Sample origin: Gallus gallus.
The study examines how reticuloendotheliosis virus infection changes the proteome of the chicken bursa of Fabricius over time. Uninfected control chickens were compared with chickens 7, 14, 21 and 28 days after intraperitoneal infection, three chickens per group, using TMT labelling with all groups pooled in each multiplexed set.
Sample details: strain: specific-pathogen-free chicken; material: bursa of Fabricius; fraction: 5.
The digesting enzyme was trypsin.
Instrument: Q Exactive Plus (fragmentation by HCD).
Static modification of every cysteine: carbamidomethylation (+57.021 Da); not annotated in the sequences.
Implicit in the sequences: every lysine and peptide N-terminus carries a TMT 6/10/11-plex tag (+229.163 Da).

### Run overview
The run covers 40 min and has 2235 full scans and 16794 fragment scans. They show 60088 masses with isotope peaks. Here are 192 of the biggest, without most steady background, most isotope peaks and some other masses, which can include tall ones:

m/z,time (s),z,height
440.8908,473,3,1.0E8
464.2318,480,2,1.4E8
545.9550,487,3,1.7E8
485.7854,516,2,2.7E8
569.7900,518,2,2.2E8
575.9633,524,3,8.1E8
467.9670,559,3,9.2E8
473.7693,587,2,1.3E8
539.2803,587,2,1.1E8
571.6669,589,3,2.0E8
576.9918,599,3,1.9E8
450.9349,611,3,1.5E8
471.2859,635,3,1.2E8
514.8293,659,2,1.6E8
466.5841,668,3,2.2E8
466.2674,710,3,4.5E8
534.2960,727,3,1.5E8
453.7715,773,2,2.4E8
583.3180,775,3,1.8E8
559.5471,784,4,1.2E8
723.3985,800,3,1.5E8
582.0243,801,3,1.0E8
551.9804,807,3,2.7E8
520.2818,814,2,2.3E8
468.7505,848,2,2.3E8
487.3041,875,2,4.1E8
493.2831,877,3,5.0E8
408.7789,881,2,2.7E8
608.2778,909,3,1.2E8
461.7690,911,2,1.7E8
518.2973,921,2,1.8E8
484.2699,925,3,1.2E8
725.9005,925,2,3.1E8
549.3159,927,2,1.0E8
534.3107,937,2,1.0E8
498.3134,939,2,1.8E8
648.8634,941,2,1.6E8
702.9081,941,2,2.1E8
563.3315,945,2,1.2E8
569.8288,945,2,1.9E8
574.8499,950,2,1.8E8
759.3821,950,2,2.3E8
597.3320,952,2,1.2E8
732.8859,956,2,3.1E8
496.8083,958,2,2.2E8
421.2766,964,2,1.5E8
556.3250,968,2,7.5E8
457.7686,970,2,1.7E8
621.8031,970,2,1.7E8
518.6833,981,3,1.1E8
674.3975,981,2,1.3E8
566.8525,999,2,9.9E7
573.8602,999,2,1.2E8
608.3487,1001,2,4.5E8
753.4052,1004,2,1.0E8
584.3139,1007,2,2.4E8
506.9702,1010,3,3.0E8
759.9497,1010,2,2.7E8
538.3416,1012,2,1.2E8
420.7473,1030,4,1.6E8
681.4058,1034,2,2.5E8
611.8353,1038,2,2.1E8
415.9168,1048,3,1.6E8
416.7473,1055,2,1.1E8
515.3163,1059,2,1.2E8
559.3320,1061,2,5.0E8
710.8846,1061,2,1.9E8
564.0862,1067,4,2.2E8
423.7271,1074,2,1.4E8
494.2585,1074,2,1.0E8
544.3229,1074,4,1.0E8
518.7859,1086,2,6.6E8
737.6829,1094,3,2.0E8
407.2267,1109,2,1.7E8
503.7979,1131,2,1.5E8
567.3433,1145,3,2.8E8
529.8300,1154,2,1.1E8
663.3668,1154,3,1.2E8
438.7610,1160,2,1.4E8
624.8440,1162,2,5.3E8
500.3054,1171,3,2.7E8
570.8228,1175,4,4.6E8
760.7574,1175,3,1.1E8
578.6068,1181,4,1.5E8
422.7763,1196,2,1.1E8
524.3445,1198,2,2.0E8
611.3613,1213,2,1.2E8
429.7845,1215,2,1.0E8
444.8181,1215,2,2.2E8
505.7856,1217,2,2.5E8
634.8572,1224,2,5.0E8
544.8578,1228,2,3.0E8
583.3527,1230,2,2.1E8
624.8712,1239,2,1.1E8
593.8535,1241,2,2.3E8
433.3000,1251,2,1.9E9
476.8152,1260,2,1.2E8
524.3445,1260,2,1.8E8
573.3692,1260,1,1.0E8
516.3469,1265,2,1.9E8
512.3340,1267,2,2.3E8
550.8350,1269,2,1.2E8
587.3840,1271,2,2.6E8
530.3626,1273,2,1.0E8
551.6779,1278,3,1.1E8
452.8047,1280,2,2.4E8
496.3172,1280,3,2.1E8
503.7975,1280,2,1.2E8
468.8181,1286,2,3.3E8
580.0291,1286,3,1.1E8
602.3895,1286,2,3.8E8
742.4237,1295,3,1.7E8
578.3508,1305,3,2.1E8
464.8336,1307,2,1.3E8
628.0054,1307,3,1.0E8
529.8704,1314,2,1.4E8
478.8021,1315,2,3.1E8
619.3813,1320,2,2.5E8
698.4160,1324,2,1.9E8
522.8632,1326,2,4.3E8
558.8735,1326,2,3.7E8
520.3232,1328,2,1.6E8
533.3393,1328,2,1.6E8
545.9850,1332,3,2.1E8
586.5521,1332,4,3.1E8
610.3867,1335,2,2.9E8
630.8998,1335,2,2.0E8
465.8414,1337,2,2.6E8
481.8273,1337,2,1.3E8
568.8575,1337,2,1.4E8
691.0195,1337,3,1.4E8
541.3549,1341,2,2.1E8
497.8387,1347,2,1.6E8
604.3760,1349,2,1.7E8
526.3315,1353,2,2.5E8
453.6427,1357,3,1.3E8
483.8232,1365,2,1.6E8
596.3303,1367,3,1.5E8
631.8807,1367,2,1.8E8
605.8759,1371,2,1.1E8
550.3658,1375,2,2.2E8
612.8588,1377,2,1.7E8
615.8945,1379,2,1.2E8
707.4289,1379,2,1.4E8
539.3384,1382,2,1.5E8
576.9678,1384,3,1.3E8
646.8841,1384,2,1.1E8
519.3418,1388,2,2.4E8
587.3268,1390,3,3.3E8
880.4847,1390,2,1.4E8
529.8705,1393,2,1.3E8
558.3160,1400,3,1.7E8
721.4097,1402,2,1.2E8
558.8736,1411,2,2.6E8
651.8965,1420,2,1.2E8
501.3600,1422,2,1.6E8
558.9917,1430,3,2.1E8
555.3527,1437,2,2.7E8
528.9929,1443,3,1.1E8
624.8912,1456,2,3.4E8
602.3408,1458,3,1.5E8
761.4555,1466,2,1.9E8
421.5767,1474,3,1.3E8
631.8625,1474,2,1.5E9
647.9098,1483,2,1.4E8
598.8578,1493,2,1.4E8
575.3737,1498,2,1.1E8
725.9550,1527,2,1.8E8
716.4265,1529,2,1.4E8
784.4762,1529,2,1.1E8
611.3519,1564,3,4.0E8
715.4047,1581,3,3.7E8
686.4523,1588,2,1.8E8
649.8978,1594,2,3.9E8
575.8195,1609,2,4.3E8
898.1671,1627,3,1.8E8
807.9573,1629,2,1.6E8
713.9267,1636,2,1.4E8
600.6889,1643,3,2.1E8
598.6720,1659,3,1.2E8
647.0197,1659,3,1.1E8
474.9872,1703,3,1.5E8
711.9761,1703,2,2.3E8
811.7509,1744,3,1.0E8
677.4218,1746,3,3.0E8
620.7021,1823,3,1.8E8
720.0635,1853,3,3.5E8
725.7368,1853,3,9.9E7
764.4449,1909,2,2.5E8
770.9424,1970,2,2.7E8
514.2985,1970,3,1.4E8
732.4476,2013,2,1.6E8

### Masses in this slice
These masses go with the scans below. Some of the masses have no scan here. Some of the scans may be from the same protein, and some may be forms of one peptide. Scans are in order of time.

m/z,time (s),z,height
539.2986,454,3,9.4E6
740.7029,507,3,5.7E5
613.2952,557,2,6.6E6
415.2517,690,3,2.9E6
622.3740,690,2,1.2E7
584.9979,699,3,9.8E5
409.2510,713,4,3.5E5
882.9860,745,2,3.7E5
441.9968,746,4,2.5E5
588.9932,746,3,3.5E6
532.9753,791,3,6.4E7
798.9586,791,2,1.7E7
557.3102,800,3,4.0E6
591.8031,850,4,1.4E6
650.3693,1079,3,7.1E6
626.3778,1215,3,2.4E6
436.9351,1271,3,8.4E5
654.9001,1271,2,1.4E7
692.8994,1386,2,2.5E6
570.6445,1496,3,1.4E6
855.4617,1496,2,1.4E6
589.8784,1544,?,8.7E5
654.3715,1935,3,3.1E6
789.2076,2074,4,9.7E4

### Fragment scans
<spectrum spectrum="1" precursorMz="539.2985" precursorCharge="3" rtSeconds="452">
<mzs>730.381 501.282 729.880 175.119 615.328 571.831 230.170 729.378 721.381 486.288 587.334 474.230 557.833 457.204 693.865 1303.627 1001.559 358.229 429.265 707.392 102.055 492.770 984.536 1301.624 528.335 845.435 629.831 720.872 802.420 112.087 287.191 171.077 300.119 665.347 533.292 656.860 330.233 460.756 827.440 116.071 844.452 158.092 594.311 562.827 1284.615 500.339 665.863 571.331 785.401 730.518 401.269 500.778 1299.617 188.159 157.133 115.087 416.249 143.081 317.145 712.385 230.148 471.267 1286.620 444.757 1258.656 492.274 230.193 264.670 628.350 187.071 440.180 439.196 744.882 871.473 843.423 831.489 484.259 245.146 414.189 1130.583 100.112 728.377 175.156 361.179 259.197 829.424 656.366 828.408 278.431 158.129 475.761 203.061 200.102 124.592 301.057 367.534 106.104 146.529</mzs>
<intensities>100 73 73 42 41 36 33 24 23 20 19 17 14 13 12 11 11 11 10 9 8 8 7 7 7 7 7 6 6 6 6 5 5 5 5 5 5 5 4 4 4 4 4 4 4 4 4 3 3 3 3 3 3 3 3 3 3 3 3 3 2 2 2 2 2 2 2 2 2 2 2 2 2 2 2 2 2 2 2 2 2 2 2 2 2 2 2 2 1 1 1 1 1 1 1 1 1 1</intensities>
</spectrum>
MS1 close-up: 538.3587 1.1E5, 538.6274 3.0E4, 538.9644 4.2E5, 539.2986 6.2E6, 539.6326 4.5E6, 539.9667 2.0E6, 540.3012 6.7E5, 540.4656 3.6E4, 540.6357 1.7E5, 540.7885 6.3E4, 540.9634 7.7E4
Sequence: GAAGEP(ox)GKP(ox)GER
Confidence: probable
Alternatives: none in contention
Annotation: [(102.055, "immonium E"), (112.087, "immonium R-NH3"), (115.087, "AA-CO internal"), (143.081, "AA internal"), (158.092, "y1-NH3"), (171.077, "P(ox)G internal"), (175.119, "y1"), (187.071, "GE internal"), (200.102, "AAG internal"), (230.170, "intact tag"), (259.197, "a1"), (287.191, "b1"), (300.119, "GEP(ox) internal"), (330.233, "a2"), (358.229, "b2"), (361.179, "y3"), (401.269, "a3"), (416.249, "y5++"), (429.265, "b3"), (444.757, "y6++"), (457.204, "y4-NH3"), (474.230, "y4"), (486.288, "b4"), (492.274, "y7-H2O++"), (492.770, "y7-NH3++"), (501.282, "y7++"), (528.335, "P(ox)GK internal"), (533.292, "precursor-H2O+++"), (562.827, "b8-H2O++"), (571.831, "b8++"), (587.334, "a5"), (594.311, "y9++"), (615.328, "b5"), (628.350, "b9++"), (629.831, "y10++"), (656.860, "b10++"), (665.347, "y11++"), (712.385, "b11-H2O++"), (721.381, "b11++"), (728.377, "b6"), (785.401, "b7"), (827.440, "P(ox)GKP(ox)GE internal"), (831.489, "y5"), (871.473, "y6-NH3"), (984.536, "y7-NH3"), (1001.559, "y7"), (1130.583, "y8"), (1258.656, "y10")]

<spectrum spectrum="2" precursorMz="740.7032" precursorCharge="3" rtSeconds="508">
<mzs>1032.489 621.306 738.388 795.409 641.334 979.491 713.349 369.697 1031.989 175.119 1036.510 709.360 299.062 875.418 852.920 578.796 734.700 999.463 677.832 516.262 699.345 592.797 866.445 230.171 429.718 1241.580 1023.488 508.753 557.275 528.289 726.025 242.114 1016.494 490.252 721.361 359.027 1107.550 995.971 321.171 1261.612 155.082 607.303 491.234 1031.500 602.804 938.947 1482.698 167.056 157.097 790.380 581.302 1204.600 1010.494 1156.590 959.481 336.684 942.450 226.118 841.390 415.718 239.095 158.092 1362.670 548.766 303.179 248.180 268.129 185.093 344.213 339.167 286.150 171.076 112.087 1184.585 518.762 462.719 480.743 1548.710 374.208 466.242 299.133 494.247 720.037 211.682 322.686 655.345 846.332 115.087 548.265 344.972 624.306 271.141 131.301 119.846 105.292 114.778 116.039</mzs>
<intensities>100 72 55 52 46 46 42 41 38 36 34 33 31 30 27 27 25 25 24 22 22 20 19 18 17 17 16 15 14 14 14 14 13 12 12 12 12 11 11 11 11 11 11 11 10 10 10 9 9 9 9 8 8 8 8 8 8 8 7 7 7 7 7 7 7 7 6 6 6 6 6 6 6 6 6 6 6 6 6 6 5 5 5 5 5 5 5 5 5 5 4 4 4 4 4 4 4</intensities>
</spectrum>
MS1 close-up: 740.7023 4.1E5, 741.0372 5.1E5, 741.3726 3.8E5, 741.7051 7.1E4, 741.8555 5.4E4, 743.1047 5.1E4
Sequence: NGDRGETGPAGP(ox)AGPP(ox)GPAGAR
Confidence: probable
Alternatives: none in contention
Annotation: [(112.087, "immonium R-NH3"), (155.082, "GP internal"), (157.097, "P(ox)A-CO internal"), (158.092, "y1-NH3"), (171.076, "GP(ox) internal"), (175.119, "y1"), (185.093, "P(ox)A internal"), (226.118, "GPA internal"), (230.171, "intact tag"), (242.114, "AGP(ox) internal"), (268.129, "GPP(ox) internal"), (286.150, "y3-NH3"), (299.133, "GP(ox)AG internal"), (303.179, "y3"), (321.171, "y7++"), (336.684, "b4++"), (339.167, "PAGP(ox) internal"), (344.213, "b1"), (369.697, "y8++"), (374.208, "y4"), (429.718, "b6++"), (490.252, "y11++"), (508.753, "b8++"), (516.262, "b3"), (518.762, "y12++"), (528.289, "y6"), (548.265, "b9-H2O++"), (548.766, "b9-NH3++"), (557.275, "b9++"), (592.797, "b10++"), (602.804, "y14++"), (621.306, "b11++"), (624.306, "y7-NH3"), (641.334, "y7"), (677.832, "b12++"), (713.349, "b13++"), (721.361, "y8-NH3"), (734.700, "precursor-H2O+++"), (738.388, "y8"), (790.380, "b15++"), (795.409, "y9"), (841.390, "b6-NH3"), (852.920, "y19++"), (866.445, "y10"), (875.418, "b17++"), (938.947, "y21++"), (942.450, "b7-NH3"), (959.481, "b7"), (979.491, "y11"), (999.463, "b8-NH3"), (1016.494, "b8"), (1023.488, "b21++"), (1036.510, "y12"), (1107.550, "y13"), (1156.590, "a10"), (1184.585, "b10"), (1204.600, "y14"), (1261.612, "y15"), (1362.670, "y16"), (1482.698, "b14")]

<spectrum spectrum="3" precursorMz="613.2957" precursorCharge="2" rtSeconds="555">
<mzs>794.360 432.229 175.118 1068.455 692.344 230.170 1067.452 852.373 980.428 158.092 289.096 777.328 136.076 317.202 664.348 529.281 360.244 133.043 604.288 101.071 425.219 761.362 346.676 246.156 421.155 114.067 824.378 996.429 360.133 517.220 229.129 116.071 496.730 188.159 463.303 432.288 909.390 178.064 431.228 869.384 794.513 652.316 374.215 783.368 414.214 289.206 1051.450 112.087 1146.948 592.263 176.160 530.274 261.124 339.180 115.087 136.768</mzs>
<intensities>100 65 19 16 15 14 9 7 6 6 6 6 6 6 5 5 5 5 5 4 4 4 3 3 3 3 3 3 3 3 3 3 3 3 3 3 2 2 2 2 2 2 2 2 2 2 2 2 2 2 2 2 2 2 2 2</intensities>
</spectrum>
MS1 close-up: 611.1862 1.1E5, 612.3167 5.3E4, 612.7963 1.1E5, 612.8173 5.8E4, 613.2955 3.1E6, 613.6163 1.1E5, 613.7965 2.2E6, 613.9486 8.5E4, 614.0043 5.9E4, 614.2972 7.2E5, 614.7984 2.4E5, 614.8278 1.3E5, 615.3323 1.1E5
Sequence: SDPYCQAR
Confidence: secure
Alternatives: none in contention
Annotation: [(101.071, "immonium Q"), (112.087, "immonium R-NH3"), (133.043, "immonium C(cam)"), (136.076, "immonium Y"), (158.092, "y1-NH3"), (175.118, "y1"), (229.129, "y2-NH3"), (230.170, "intact tag"), (246.156, "y2"), (261.124, "PY internal"), (289.096, "CQ internal"), (289.206, "a1"), (317.202, "b1"), (360.133, "CQA internal"), (374.215, "y3"), (414.214, "b2-H2O"), (421.155, "PYC internal"), (432.229, "b2"), (517.220, "y4-NH3"), (529.281, "b3"), (604.288, "precursor-H2O++"), (664.348, "a4"), (692.344, "b4"), (777.328, "y6-NH3"), (794.360, "y6"), (824.378, "a5"), (852.373, "b5"), (909.390, "y7"), (980.428, "b6")]

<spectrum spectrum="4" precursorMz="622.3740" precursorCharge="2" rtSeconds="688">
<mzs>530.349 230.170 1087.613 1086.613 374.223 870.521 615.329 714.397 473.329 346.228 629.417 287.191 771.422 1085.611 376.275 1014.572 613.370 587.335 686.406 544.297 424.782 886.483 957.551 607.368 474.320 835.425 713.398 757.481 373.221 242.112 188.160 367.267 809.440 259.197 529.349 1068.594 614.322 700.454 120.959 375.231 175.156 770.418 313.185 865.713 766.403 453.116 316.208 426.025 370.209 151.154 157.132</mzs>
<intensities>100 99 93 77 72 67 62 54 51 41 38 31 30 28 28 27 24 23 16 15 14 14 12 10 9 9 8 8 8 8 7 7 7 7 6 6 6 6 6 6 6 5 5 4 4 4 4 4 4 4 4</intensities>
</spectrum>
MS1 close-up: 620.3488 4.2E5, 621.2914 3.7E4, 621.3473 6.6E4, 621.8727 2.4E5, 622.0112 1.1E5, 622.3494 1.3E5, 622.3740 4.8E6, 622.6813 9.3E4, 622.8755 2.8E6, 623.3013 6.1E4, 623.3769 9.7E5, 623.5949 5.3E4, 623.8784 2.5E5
Sequence: GSP(ox)GAVGPK
Confidence: probable
Alternatives: none in contention
Annotation: [(230.170, "intact tag"), (242.112, "P(ox)GA internal"), (259.197, "a1"), (287.191, "b1"), (346.228, "a2"), (374.223, "b2"), (376.275, "y1"), (473.329, "y2"), (530.349, "y3"), (544.297, "b4"), (587.335, "a5"), (613.370, "precursor-H2O++"), (615.329, "b5"), (629.417, "y4"), (686.406, "a6"), (700.454, "y5"), (714.397, "b6"), (757.481, "y6"), (771.422, "b7"), (870.521, "y7"), (957.551, "y8")]

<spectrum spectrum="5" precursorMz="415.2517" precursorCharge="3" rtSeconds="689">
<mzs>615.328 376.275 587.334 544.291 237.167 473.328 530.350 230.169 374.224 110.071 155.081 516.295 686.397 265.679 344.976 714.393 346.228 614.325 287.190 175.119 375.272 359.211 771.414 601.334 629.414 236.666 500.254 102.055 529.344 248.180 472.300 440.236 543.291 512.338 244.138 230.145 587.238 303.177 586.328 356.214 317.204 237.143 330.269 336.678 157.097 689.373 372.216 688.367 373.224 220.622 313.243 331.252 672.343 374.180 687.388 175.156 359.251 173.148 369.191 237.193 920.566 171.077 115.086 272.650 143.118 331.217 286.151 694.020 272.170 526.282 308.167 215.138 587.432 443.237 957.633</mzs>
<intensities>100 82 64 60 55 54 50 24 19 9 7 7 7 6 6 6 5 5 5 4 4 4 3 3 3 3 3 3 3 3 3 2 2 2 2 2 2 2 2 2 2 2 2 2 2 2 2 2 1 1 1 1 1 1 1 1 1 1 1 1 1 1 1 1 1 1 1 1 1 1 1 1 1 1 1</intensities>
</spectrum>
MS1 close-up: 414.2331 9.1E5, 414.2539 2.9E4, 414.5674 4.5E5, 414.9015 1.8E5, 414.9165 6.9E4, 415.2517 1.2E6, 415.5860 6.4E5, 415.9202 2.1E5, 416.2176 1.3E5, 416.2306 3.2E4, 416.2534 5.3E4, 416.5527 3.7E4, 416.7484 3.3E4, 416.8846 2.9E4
The same neutral mass as scan 4, at another charge and at about the same time. Shared peaks include that scan's b4, b5, b6, b7, y1, y2, y3 and y4.
Sequence: GSP(ox)GAVGPK
Confidence: favoured
Alternatives: none in contention
Annotation: [(155.081, "GP internal"), (157.097, "VG internal"), (171.077, "P(ox)G internal"), (230.169, "intact tag"), (237.167, "y2++"), (265.679, "y3++"), (287.190, "b1"), (346.228, "a2"), (356.214, "b2-H2O"), (359.251, "y1-NH3"), (374.224, "b2"), (376.275, "y1"), (473.328, "y2"), (512.338, "y3-H2O"), (516.295, "a4"), (526.282, "b4-H2O"), (530.350, "y3"), (544.291, "b4"), (587.334, "a5"), (615.328, "b5"), (629.414, "y4"), (686.397, "a6"), (714.393, "b6"), (771.414, "b7")]

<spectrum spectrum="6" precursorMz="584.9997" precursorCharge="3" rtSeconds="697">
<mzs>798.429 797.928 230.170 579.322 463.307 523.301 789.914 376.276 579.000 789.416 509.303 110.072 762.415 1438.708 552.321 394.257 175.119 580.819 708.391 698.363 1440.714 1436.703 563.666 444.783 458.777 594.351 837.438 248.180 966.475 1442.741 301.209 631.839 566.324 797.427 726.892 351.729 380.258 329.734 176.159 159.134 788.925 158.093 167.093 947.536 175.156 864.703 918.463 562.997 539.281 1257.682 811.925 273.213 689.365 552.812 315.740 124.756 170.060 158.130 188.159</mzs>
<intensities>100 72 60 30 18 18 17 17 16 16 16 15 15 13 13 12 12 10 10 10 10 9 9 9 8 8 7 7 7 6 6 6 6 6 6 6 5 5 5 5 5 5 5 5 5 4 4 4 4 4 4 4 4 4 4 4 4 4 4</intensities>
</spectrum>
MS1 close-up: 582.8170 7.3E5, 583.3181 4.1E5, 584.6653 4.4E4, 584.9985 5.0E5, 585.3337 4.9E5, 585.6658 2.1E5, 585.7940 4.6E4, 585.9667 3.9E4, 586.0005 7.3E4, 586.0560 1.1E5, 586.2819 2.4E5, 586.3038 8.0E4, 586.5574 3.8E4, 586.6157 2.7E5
Sequence: AKEEENMSK
Confidence: secure
Alternatives: none in contention
Annotation: [(230.170, "intact tag"), (273.213, "a1"), (301.209, "b1"), (329.734, "b2++"), (376.276, "y1"), (394.257, "b3++"), (458.777, "b4++"), (463.307, "y2"), (523.301, "b5++"), (579.000, "precursor-H2O+++"), (579.322, "precursor-NH3+++"), (594.351, "y3"), (689.365, "b8++"), (708.391, "y4"), (726.892, "y8++"), (837.438, "y5"), (966.475, "y6")]

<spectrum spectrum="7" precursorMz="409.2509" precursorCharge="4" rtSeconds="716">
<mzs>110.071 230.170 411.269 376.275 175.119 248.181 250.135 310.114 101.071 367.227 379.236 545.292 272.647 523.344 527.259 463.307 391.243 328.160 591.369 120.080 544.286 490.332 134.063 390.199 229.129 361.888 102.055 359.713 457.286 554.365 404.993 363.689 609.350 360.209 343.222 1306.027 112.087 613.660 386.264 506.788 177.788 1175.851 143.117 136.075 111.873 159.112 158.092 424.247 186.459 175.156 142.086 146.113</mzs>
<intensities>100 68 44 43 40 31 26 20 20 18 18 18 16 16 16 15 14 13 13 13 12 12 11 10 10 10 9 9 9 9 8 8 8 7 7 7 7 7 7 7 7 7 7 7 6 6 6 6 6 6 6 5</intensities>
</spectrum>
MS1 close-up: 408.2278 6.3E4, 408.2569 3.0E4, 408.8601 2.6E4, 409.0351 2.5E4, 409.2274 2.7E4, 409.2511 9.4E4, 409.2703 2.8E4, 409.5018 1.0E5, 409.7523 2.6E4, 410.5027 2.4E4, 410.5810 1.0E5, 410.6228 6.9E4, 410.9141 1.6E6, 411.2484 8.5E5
Sequence: CHQKVFK
Confidence: secure
Alternatives: none in contention
Annotation: [(101.071, "immonium Q"), (110.071, "immonium H"), (120.080, "immonium F"), (230.170, "intact tag"), (328.160, "b3++"), (376.275, "y1"), (390.199, "b1"), (404.993, "precursor-NH3++++"), (490.332, "y4++"), (506.788, "b4++"), (523.344, "y2"), (527.259, "b2"), (554.365, "y5++")]

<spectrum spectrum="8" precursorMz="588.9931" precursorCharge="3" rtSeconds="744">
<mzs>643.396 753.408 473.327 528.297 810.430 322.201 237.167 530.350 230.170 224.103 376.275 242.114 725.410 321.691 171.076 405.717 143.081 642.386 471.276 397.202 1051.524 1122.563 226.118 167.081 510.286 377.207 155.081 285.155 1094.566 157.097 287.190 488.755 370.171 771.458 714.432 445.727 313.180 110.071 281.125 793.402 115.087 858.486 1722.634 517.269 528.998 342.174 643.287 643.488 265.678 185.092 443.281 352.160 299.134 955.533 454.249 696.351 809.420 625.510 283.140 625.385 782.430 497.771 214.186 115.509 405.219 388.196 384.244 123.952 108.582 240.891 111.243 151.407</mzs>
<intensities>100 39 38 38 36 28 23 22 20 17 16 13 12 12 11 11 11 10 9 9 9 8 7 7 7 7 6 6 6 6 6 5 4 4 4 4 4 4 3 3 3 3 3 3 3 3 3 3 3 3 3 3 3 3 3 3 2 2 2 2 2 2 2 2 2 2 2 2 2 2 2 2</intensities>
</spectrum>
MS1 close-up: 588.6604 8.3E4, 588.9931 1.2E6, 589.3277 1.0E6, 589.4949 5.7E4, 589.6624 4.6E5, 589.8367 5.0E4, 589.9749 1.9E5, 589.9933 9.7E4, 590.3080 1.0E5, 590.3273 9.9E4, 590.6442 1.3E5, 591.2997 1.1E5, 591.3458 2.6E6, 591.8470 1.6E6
Sequence: GPSGPQGPSGAP(ox)GPK
Confidence: probable
Alternatives: none in contention
Annotation: [(143.081, "P(ox)G-CO internal"), (155.081, "GP internal"), (157.097, "PS-CO internal"), (167.081, "PS-H2O internal"), (171.076, "P(ox)G internal"), (185.092, "PS internal"), (224.103, "PSG-H2O internal"), (226.118, "PQ internal"), (230.170, "intact tag"), (237.167, "y2++"), (242.114, "PSG internal"), (265.678, "y3++"), (283.140, "GPQ internal"), (287.190, "b1"), (299.134, "GPSG internal"), (322.201, "y4++"), (370.171, "SGPQ internal"), (376.275, "y1"), (384.244, "b2"), (443.281, "a3"), (471.276, "b3"), (473.327, "y2"), (510.286, "b4-H2O"), (528.297, "b4"), (530.350, "y3"), (625.385, "y4-H2O"), (643.396, "y4"), (714.432, "y5"), (725.410, "a6"), (753.408, "b6"), (771.458, "y6"), (782.430, "a7"), (793.402, "b7-NH3"), (810.430, "b7"), (858.486, "y7"), (955.533, "y8"), (1122.563, "b11")]

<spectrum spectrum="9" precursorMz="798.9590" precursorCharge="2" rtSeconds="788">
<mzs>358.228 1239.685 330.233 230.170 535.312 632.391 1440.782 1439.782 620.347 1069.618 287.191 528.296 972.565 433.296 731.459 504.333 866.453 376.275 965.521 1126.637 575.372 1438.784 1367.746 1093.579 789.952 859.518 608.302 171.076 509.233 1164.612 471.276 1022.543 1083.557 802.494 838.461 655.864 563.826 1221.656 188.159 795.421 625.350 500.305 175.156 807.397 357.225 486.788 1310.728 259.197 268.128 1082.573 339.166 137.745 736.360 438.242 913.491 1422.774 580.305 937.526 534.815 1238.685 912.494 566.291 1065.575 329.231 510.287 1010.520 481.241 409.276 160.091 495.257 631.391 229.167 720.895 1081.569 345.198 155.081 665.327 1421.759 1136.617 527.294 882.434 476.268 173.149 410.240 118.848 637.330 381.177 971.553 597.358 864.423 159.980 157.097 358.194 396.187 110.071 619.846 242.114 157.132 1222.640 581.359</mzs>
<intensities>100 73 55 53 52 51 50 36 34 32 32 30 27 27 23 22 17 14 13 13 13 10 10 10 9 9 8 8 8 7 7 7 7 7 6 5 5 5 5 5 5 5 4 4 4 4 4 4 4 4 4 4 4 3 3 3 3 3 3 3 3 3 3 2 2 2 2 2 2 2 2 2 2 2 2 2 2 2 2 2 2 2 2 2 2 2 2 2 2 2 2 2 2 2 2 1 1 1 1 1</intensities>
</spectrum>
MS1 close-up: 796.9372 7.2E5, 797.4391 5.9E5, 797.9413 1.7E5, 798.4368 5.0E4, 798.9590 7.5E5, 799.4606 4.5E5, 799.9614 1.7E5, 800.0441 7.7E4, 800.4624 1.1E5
Sequence: GAP(ox)GPP(ox)GAVGAAGK
Confidence: probable
Alternatives: none in contention
Annotation: [(155.081, "GP internal"), (157.097, "VG internal"), (171.076, "P(ox)G internal"), (230.170, "intact tag"), (242.114, "AP(ox)G internal"), (259.197, "a1"), (268.128, "P(ox)GP internal"), (287.191, "b1"), (330.233, "a2"), (339.166, "AP(ox)GP internal"), (358.228, "b2"), (376.275, "y1"), (381.177, "P(ox)GPP(ox) internal"), (433.296, "y2"), (471.276, "b3"), (486.788, "y9++"), (495.257, "PP(ox)GAVG internal"), (500.305, "a4"), (504.333, "y3"), (509.233, "P(ox)GPP(ox)GA internal"), (510.287, "b4-H2O"), (528.296, "b4"), (535.312, "y10++"), (563.826, "y11++"), (575.372, "y4"), (597.358, "a5"), (620.347, "y12++"), (625.350, "b5"), (632.391, "y5"), (655.864, "y13++"), (731.459, "y6"), (789.952, "precursor-H2O++"), (795.421, "b7"), (802.494, "y7"), (838.461, "a8"), (859.518, "y8"), (866.453, "b8"), (937.526, "a9"), (965.521, "b9"), (972.565, "y9"), (1022.543, "b10"), (1069.618, "y10"), (1093.579, "b11"), (1126.637, "y11"), (1136.617, "a12"), (1164.612, "b12"), (1239.685, "y12"), (1310.728, "y13")]

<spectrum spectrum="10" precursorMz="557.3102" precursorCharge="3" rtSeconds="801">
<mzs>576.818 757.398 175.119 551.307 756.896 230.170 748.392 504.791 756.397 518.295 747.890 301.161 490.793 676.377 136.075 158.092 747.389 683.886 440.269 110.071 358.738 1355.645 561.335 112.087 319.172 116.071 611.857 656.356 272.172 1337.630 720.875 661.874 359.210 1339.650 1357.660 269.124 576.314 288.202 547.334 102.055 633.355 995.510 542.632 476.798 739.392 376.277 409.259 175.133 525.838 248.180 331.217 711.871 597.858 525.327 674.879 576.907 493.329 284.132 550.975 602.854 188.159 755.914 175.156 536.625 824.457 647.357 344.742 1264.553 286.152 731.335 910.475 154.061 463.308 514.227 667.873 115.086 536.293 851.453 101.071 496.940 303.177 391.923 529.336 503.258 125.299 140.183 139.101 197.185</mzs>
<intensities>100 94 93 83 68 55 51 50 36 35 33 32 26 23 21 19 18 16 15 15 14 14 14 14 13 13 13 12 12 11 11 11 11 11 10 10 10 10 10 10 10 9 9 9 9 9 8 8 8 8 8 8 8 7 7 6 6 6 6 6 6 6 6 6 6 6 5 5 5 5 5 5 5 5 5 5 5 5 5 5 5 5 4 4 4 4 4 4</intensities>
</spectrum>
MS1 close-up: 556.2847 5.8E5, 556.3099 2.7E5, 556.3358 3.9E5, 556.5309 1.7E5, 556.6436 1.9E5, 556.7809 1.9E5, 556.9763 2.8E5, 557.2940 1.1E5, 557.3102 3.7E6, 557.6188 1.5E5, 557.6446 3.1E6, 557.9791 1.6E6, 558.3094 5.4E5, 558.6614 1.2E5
Sequence: EKTYGDITER
Confidence: secure
Alternatives: none in contention
Annotation: [(102.055, "immonium E"), (112.087, "immonium R-NH3"), (136.075, "immonium Y"), (158.092, "y1-NH3"), (175.119, "y1"), (230.170, "intact tag"), (286.152, "y2-H2O"), (331.217, "a1"), (358.738, "b2++"), (359.210, "b1"), (409.259, "b3++"), (490.793, "b4++"), (518.295, "y4"), (551.307, "precursor-H2O+++"), (576.818, "b6++"), (633.355, "b7++"), (647.357, "y9-H2O++"), (656.356, "y9++"), (674.879, "b8-H2O++"), (683.886, "b8++"), (739.392, "b9-H2O++"), (748.392, "b9++")]

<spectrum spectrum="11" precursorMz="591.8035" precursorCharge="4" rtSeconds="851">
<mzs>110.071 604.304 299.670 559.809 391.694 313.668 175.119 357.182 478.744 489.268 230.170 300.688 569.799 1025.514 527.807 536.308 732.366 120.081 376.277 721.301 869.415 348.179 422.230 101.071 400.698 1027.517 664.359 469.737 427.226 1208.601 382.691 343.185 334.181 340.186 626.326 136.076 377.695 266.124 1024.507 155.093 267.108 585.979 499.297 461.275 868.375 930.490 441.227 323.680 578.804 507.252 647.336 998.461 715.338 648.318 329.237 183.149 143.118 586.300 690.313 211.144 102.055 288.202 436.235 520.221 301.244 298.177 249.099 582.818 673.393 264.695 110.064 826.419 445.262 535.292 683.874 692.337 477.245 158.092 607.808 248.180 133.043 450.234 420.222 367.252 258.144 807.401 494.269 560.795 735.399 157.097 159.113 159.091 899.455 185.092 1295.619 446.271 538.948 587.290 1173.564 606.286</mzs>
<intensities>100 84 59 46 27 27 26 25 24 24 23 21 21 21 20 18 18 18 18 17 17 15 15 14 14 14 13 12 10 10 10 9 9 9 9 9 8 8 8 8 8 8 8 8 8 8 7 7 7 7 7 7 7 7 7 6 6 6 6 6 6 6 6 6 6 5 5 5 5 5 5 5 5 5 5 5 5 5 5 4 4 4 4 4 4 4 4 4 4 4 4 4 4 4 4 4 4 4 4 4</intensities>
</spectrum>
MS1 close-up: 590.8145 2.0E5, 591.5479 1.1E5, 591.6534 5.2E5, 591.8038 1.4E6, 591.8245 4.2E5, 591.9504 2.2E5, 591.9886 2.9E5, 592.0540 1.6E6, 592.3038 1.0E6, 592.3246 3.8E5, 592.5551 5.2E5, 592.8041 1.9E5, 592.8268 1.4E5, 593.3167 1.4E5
Sequence: VCHSSVGISPLEHQPSSGTR
Confidence: secure
Alternatives: none in contention
Annotation: [(101.071, "immonium Q"), (102.055, "immonium E"), (110.071, "immonium H"), (133.043, "immonium C(cam)"), (157.097, "VG internal"), (158.092, "y1-NH3"), (175.119, "y1"), (183.149, "PL-CO internal"), (185.092, "SP internal"), (211.144, "PL internal"), (230.170, "intact tag"), (249.099, "EH-H2O internal"), (258.144, "GIS internal"), (266.124, "HQ internal"), (267.108, "EH internal"), (298.177, "ISP internal"), (301.244, "a1"), (313.668, "b3++"), (329.237, "b1"), (340.186, "PLE internal"), (348.179, "b4-H2O++"), (357.182, "b4++"), (391.694, "b5-H2O++"), (400.698, "b5++"), (420.222, "y4"), (441.227, "b6-H2O++"), (450.234, "b6++"), (461.275, "a2"), (469.737, "b7-H2O++"), (477.245, "PLEH internal"), (478.744, "b7++"), (489.268, "b2"), (507.252, "y5"), (535.292, "b8++"), (569.799, "b9-H2O++"), (578.804, "b9++"), (586.300, "y6-H2O"), (604.304, "y6"), (626.326, "b3"), (648.318, "y12++"), (683.874, "b11++"), (715.338, "y7-NH3"), (732.366, "y7"), (826.419, "y16++"), (869.415, "y8"), (899.455, "b6"), (998.461, "y9"), (1208.601, "y11"), (1295.619, "y12")]

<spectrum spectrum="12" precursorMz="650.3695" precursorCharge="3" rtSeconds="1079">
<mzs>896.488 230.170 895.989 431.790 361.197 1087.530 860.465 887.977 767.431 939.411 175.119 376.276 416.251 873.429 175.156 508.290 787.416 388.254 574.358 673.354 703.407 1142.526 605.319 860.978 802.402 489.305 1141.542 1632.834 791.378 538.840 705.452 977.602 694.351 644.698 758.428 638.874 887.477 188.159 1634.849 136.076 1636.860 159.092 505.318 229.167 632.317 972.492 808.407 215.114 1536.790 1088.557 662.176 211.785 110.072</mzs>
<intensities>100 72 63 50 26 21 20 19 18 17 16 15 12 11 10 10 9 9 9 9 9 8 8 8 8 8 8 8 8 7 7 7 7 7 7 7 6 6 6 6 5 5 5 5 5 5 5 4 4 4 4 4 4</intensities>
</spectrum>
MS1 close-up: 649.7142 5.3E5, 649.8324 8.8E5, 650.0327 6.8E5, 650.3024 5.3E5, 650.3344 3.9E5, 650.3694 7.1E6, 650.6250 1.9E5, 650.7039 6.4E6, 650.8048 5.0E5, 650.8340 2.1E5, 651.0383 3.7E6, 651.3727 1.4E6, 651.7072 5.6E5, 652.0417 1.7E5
Sequence: WQEEAVDKEK
Confidence: secure
Alternatives: none in contention
Annotation: [(159.092, "immonium W"), (230.170, "intact tag"), (376.276, "y1"), (388.254, "a1"), (416.251, "b1"), (431.790, "y3++"), (489.305, "y4++"), (505.318, "y2"), (538.840, "y5++"), (574.358, "y6++"), (638.874, "y7++"), (644.698, "precursor-NH3+++"), (673.354, "b3"), (703.407, "y8++"), (758.428, "y9-H2O++"), (767.431, "y9++"), (787.416, "b9++"), (802.402, "b4"), (873.429, "b5"), (972.492, "b6"), (977.602, "y4"), (1087.530, "b7")]

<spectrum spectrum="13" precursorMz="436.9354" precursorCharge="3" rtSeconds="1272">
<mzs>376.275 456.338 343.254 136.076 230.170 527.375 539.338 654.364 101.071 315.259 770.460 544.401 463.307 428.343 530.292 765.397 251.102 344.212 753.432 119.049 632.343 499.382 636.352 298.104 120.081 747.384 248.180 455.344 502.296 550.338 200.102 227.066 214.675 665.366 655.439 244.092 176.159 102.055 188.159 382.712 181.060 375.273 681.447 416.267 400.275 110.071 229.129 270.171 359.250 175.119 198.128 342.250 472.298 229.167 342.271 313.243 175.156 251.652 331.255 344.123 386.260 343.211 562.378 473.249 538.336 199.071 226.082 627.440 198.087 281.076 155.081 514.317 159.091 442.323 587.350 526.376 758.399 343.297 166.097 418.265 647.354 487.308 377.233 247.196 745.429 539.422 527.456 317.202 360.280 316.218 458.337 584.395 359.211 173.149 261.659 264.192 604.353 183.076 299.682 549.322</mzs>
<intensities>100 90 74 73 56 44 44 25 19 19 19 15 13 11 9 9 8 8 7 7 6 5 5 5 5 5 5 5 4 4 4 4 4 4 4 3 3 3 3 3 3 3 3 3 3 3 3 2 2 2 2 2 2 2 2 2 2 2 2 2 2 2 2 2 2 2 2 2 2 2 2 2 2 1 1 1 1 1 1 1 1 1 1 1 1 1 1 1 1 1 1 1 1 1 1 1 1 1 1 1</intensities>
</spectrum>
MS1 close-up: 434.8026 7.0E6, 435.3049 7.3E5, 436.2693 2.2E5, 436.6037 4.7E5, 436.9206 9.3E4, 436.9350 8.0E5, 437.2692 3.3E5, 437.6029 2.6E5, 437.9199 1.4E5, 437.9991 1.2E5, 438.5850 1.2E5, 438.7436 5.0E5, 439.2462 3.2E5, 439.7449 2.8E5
Sequence: LIAQDYK
Confidence: secure
Alternatives: none in contention
Annotation: [(101.071, "immonium Q"), (136.076, "immonium Y"), (200.102, "AQ internal"), (230.170, "intact tag"), (244.092, "QD internal"), (261.659, "y2-NH3++"), (270.171, "y2++"), (315.259, "a1"), (343.254, "b1"), (359.250, "y1-NH3"), (376.275, "y1"), (382.712, "y4-H2O++"), (428.343, "a2"), (456.338, "b2"), (499.382, "a3"), (527.375, "b3"), (539.338, "y2"), (627.440, "a4"), (636.352, "y3-H2O"), (654.364, "y3"), (655.439, "b4"), (753.432, "b5-NH3"), (765.397, "y4-NH3"), (770.460, "b5")]

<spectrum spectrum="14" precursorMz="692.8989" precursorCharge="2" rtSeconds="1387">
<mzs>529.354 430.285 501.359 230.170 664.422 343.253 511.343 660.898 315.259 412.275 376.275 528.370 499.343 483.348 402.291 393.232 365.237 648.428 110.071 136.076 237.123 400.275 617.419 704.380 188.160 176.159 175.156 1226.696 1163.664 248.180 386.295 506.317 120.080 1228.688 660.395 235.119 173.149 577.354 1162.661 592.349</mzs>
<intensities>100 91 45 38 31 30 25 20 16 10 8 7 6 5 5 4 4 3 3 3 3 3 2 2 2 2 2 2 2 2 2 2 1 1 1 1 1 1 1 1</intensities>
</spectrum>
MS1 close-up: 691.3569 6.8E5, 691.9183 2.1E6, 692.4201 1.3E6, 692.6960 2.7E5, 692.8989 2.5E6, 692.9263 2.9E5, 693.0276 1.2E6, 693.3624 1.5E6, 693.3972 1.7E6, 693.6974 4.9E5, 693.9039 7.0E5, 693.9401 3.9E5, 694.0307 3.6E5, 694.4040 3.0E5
Sequence: no confident match

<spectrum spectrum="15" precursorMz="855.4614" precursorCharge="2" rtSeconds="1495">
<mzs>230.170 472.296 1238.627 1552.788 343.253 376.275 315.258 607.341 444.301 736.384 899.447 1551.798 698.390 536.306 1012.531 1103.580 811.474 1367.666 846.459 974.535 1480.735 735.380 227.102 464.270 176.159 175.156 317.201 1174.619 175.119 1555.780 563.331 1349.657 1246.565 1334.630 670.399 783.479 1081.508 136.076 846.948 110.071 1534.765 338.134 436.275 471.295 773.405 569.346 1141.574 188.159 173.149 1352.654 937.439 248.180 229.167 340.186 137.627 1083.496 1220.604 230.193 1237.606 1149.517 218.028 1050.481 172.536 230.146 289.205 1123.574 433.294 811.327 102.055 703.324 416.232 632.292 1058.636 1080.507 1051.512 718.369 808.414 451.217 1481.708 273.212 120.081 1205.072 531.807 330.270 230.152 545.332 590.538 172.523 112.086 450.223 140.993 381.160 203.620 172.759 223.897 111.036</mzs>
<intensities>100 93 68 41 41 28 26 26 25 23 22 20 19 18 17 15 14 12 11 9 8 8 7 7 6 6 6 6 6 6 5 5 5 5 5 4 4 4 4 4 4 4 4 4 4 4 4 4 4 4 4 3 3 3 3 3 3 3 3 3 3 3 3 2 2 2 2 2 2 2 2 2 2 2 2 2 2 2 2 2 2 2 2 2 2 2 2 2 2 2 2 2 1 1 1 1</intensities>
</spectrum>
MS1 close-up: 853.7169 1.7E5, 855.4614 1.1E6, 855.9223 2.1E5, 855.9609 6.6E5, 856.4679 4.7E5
Sequence: LEPELYEACK
Confidence: secure
Alternatives: none in contention
Annotation: [(102.055, "immonium E"), (136.076, "immonium Y"), (227.102, "EP internal"), (230.170, "intact tag"), (315.258, "a1"), (340.186, "PEL internal"), (343.253, "b1"), (376.275, "y1"), (444.301, "a2"), (450.223, "y5++"), (472.296, "b2"), (536.306, "y2"), (569.346, "b3"), (607.341, "y3"), (632.292, "PELYE internal"), (670.399, "a4"), (698.390, "b4"), (703.324, "PELYEA internal"), (718.369, "y4-H2O"), (736.384, "y4"), (783.479, "a5"), (811.474, "b5"), (846.459, "precursor-H2O++"), (846.948, "precursor-NH3++"), (899.447, "y5"), (974.535, "b6"), (1012.531, "y6"), (1103.580, "b7"), (1141.574, "y7"), (1174.619, "b8"), (1220.604, "y8-H2O"), (1238.627, "y8"), (1349.657, "y9-H2O"), (1367.666, "y9")]

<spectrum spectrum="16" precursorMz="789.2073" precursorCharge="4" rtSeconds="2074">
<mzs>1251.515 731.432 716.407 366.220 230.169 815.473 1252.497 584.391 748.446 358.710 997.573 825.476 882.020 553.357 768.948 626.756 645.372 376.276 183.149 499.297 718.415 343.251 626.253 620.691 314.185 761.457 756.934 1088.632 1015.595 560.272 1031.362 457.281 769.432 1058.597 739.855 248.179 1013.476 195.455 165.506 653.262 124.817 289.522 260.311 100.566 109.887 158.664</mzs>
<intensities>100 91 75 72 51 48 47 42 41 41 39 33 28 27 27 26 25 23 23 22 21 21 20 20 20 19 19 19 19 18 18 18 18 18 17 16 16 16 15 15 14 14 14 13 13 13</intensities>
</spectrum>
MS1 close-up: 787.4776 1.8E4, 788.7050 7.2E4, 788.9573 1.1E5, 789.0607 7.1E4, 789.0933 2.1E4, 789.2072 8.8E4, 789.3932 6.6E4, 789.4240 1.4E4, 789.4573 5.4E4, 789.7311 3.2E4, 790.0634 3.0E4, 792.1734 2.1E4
Sequence: LLQM(ox)PLFSDVLLTNSEKPQFK isolated at M+2
Confidence: secure
Alternatives: none in contention
Annotation: [(230.169, "intact tag"), (343.251, "b1"), (366.220, "y4-NH3++"), (376.276, "y1"), (553.357, "y5++"), (560.272, "PLFSD internal"), (584.391, "b3"), (718.415, "y8++"), (731.432, "b4"), (748.446, "y4"), (768.948, "y9++"), (825.476, "y10++"), (882.020, "y11++"), (1088.632, "b7")]

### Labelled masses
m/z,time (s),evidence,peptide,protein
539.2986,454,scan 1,GAAGEP(ox)GKP(ox)GER,COL1A1
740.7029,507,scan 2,NGDRGETGPAGP(ox)AGPP(ox)GPAGAR,COL1A1
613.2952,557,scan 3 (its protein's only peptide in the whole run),SDPYCQAR,CLN5 (rests on one peptide)
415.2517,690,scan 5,GSP(ox)GAVGPK (uncertain),"COL1A1, if the peptide is right"
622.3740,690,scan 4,GSP(ox)GAVGPK,COL1A1
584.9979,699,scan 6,AKEEENMSK,WBP4
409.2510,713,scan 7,CHQKVFK,GLG1
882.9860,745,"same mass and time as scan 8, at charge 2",GPSGPQGPSGAP(ox)GPK,COL1A1
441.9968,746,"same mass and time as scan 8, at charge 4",GPSGPQGPSGAP(ox)GPK,COL1A1
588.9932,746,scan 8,GPSGPQGPSGAP(ox)GPK,COL1A1
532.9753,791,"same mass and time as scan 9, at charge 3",GAP(ox)GPP(ox)GAVGAAGK,COL1A1
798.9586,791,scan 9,GAP(ox)GPP(ox)GAVGAAGK,COL1A1
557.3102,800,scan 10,EKTYGDITER,GALNT6
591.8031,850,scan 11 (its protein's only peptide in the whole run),VCHSSVGISPLEHQPSSGTR,PAPLN (rests on one peptide)
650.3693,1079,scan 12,WQEEAVDKEK,WBP4
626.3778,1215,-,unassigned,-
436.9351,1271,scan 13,LIAQDYK,GLG1
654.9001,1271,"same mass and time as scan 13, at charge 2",LIAQDYK,GLG1
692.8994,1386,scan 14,unassigned,-
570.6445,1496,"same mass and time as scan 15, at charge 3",LEPELYEACK,GLG1
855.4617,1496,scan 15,LEPELYEACK,GLG1
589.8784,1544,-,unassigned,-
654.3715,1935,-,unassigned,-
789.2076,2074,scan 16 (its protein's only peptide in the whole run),LLQM(ox)PLFSDVLLTNSEKPQFK isolated at M+2,PXK (rests on one peptide)

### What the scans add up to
- Scans 1, 2, 4, 8 and 9: 5 peptides of Collagen alpha-1(I) chain (COL1A1, P02457). These scans cover residues 405-419, 501-509, 576-601 and 1052-1073 of its 1453 residues. Scan 5 may belong here too.
- Scans 6 and 12: 2 peptides of WW domain-binding protein 4 (WBP4, Q5F457). These scans cover residues 55-63 and 288-297 of its 398 residues.
- Scans 7, 13 and 15: 3 peptides of Golgi apparatus protein 1 (GLG1, Q02391). These scans cover residues 324-330, 781-790 and 822-828 of its 1142 residues.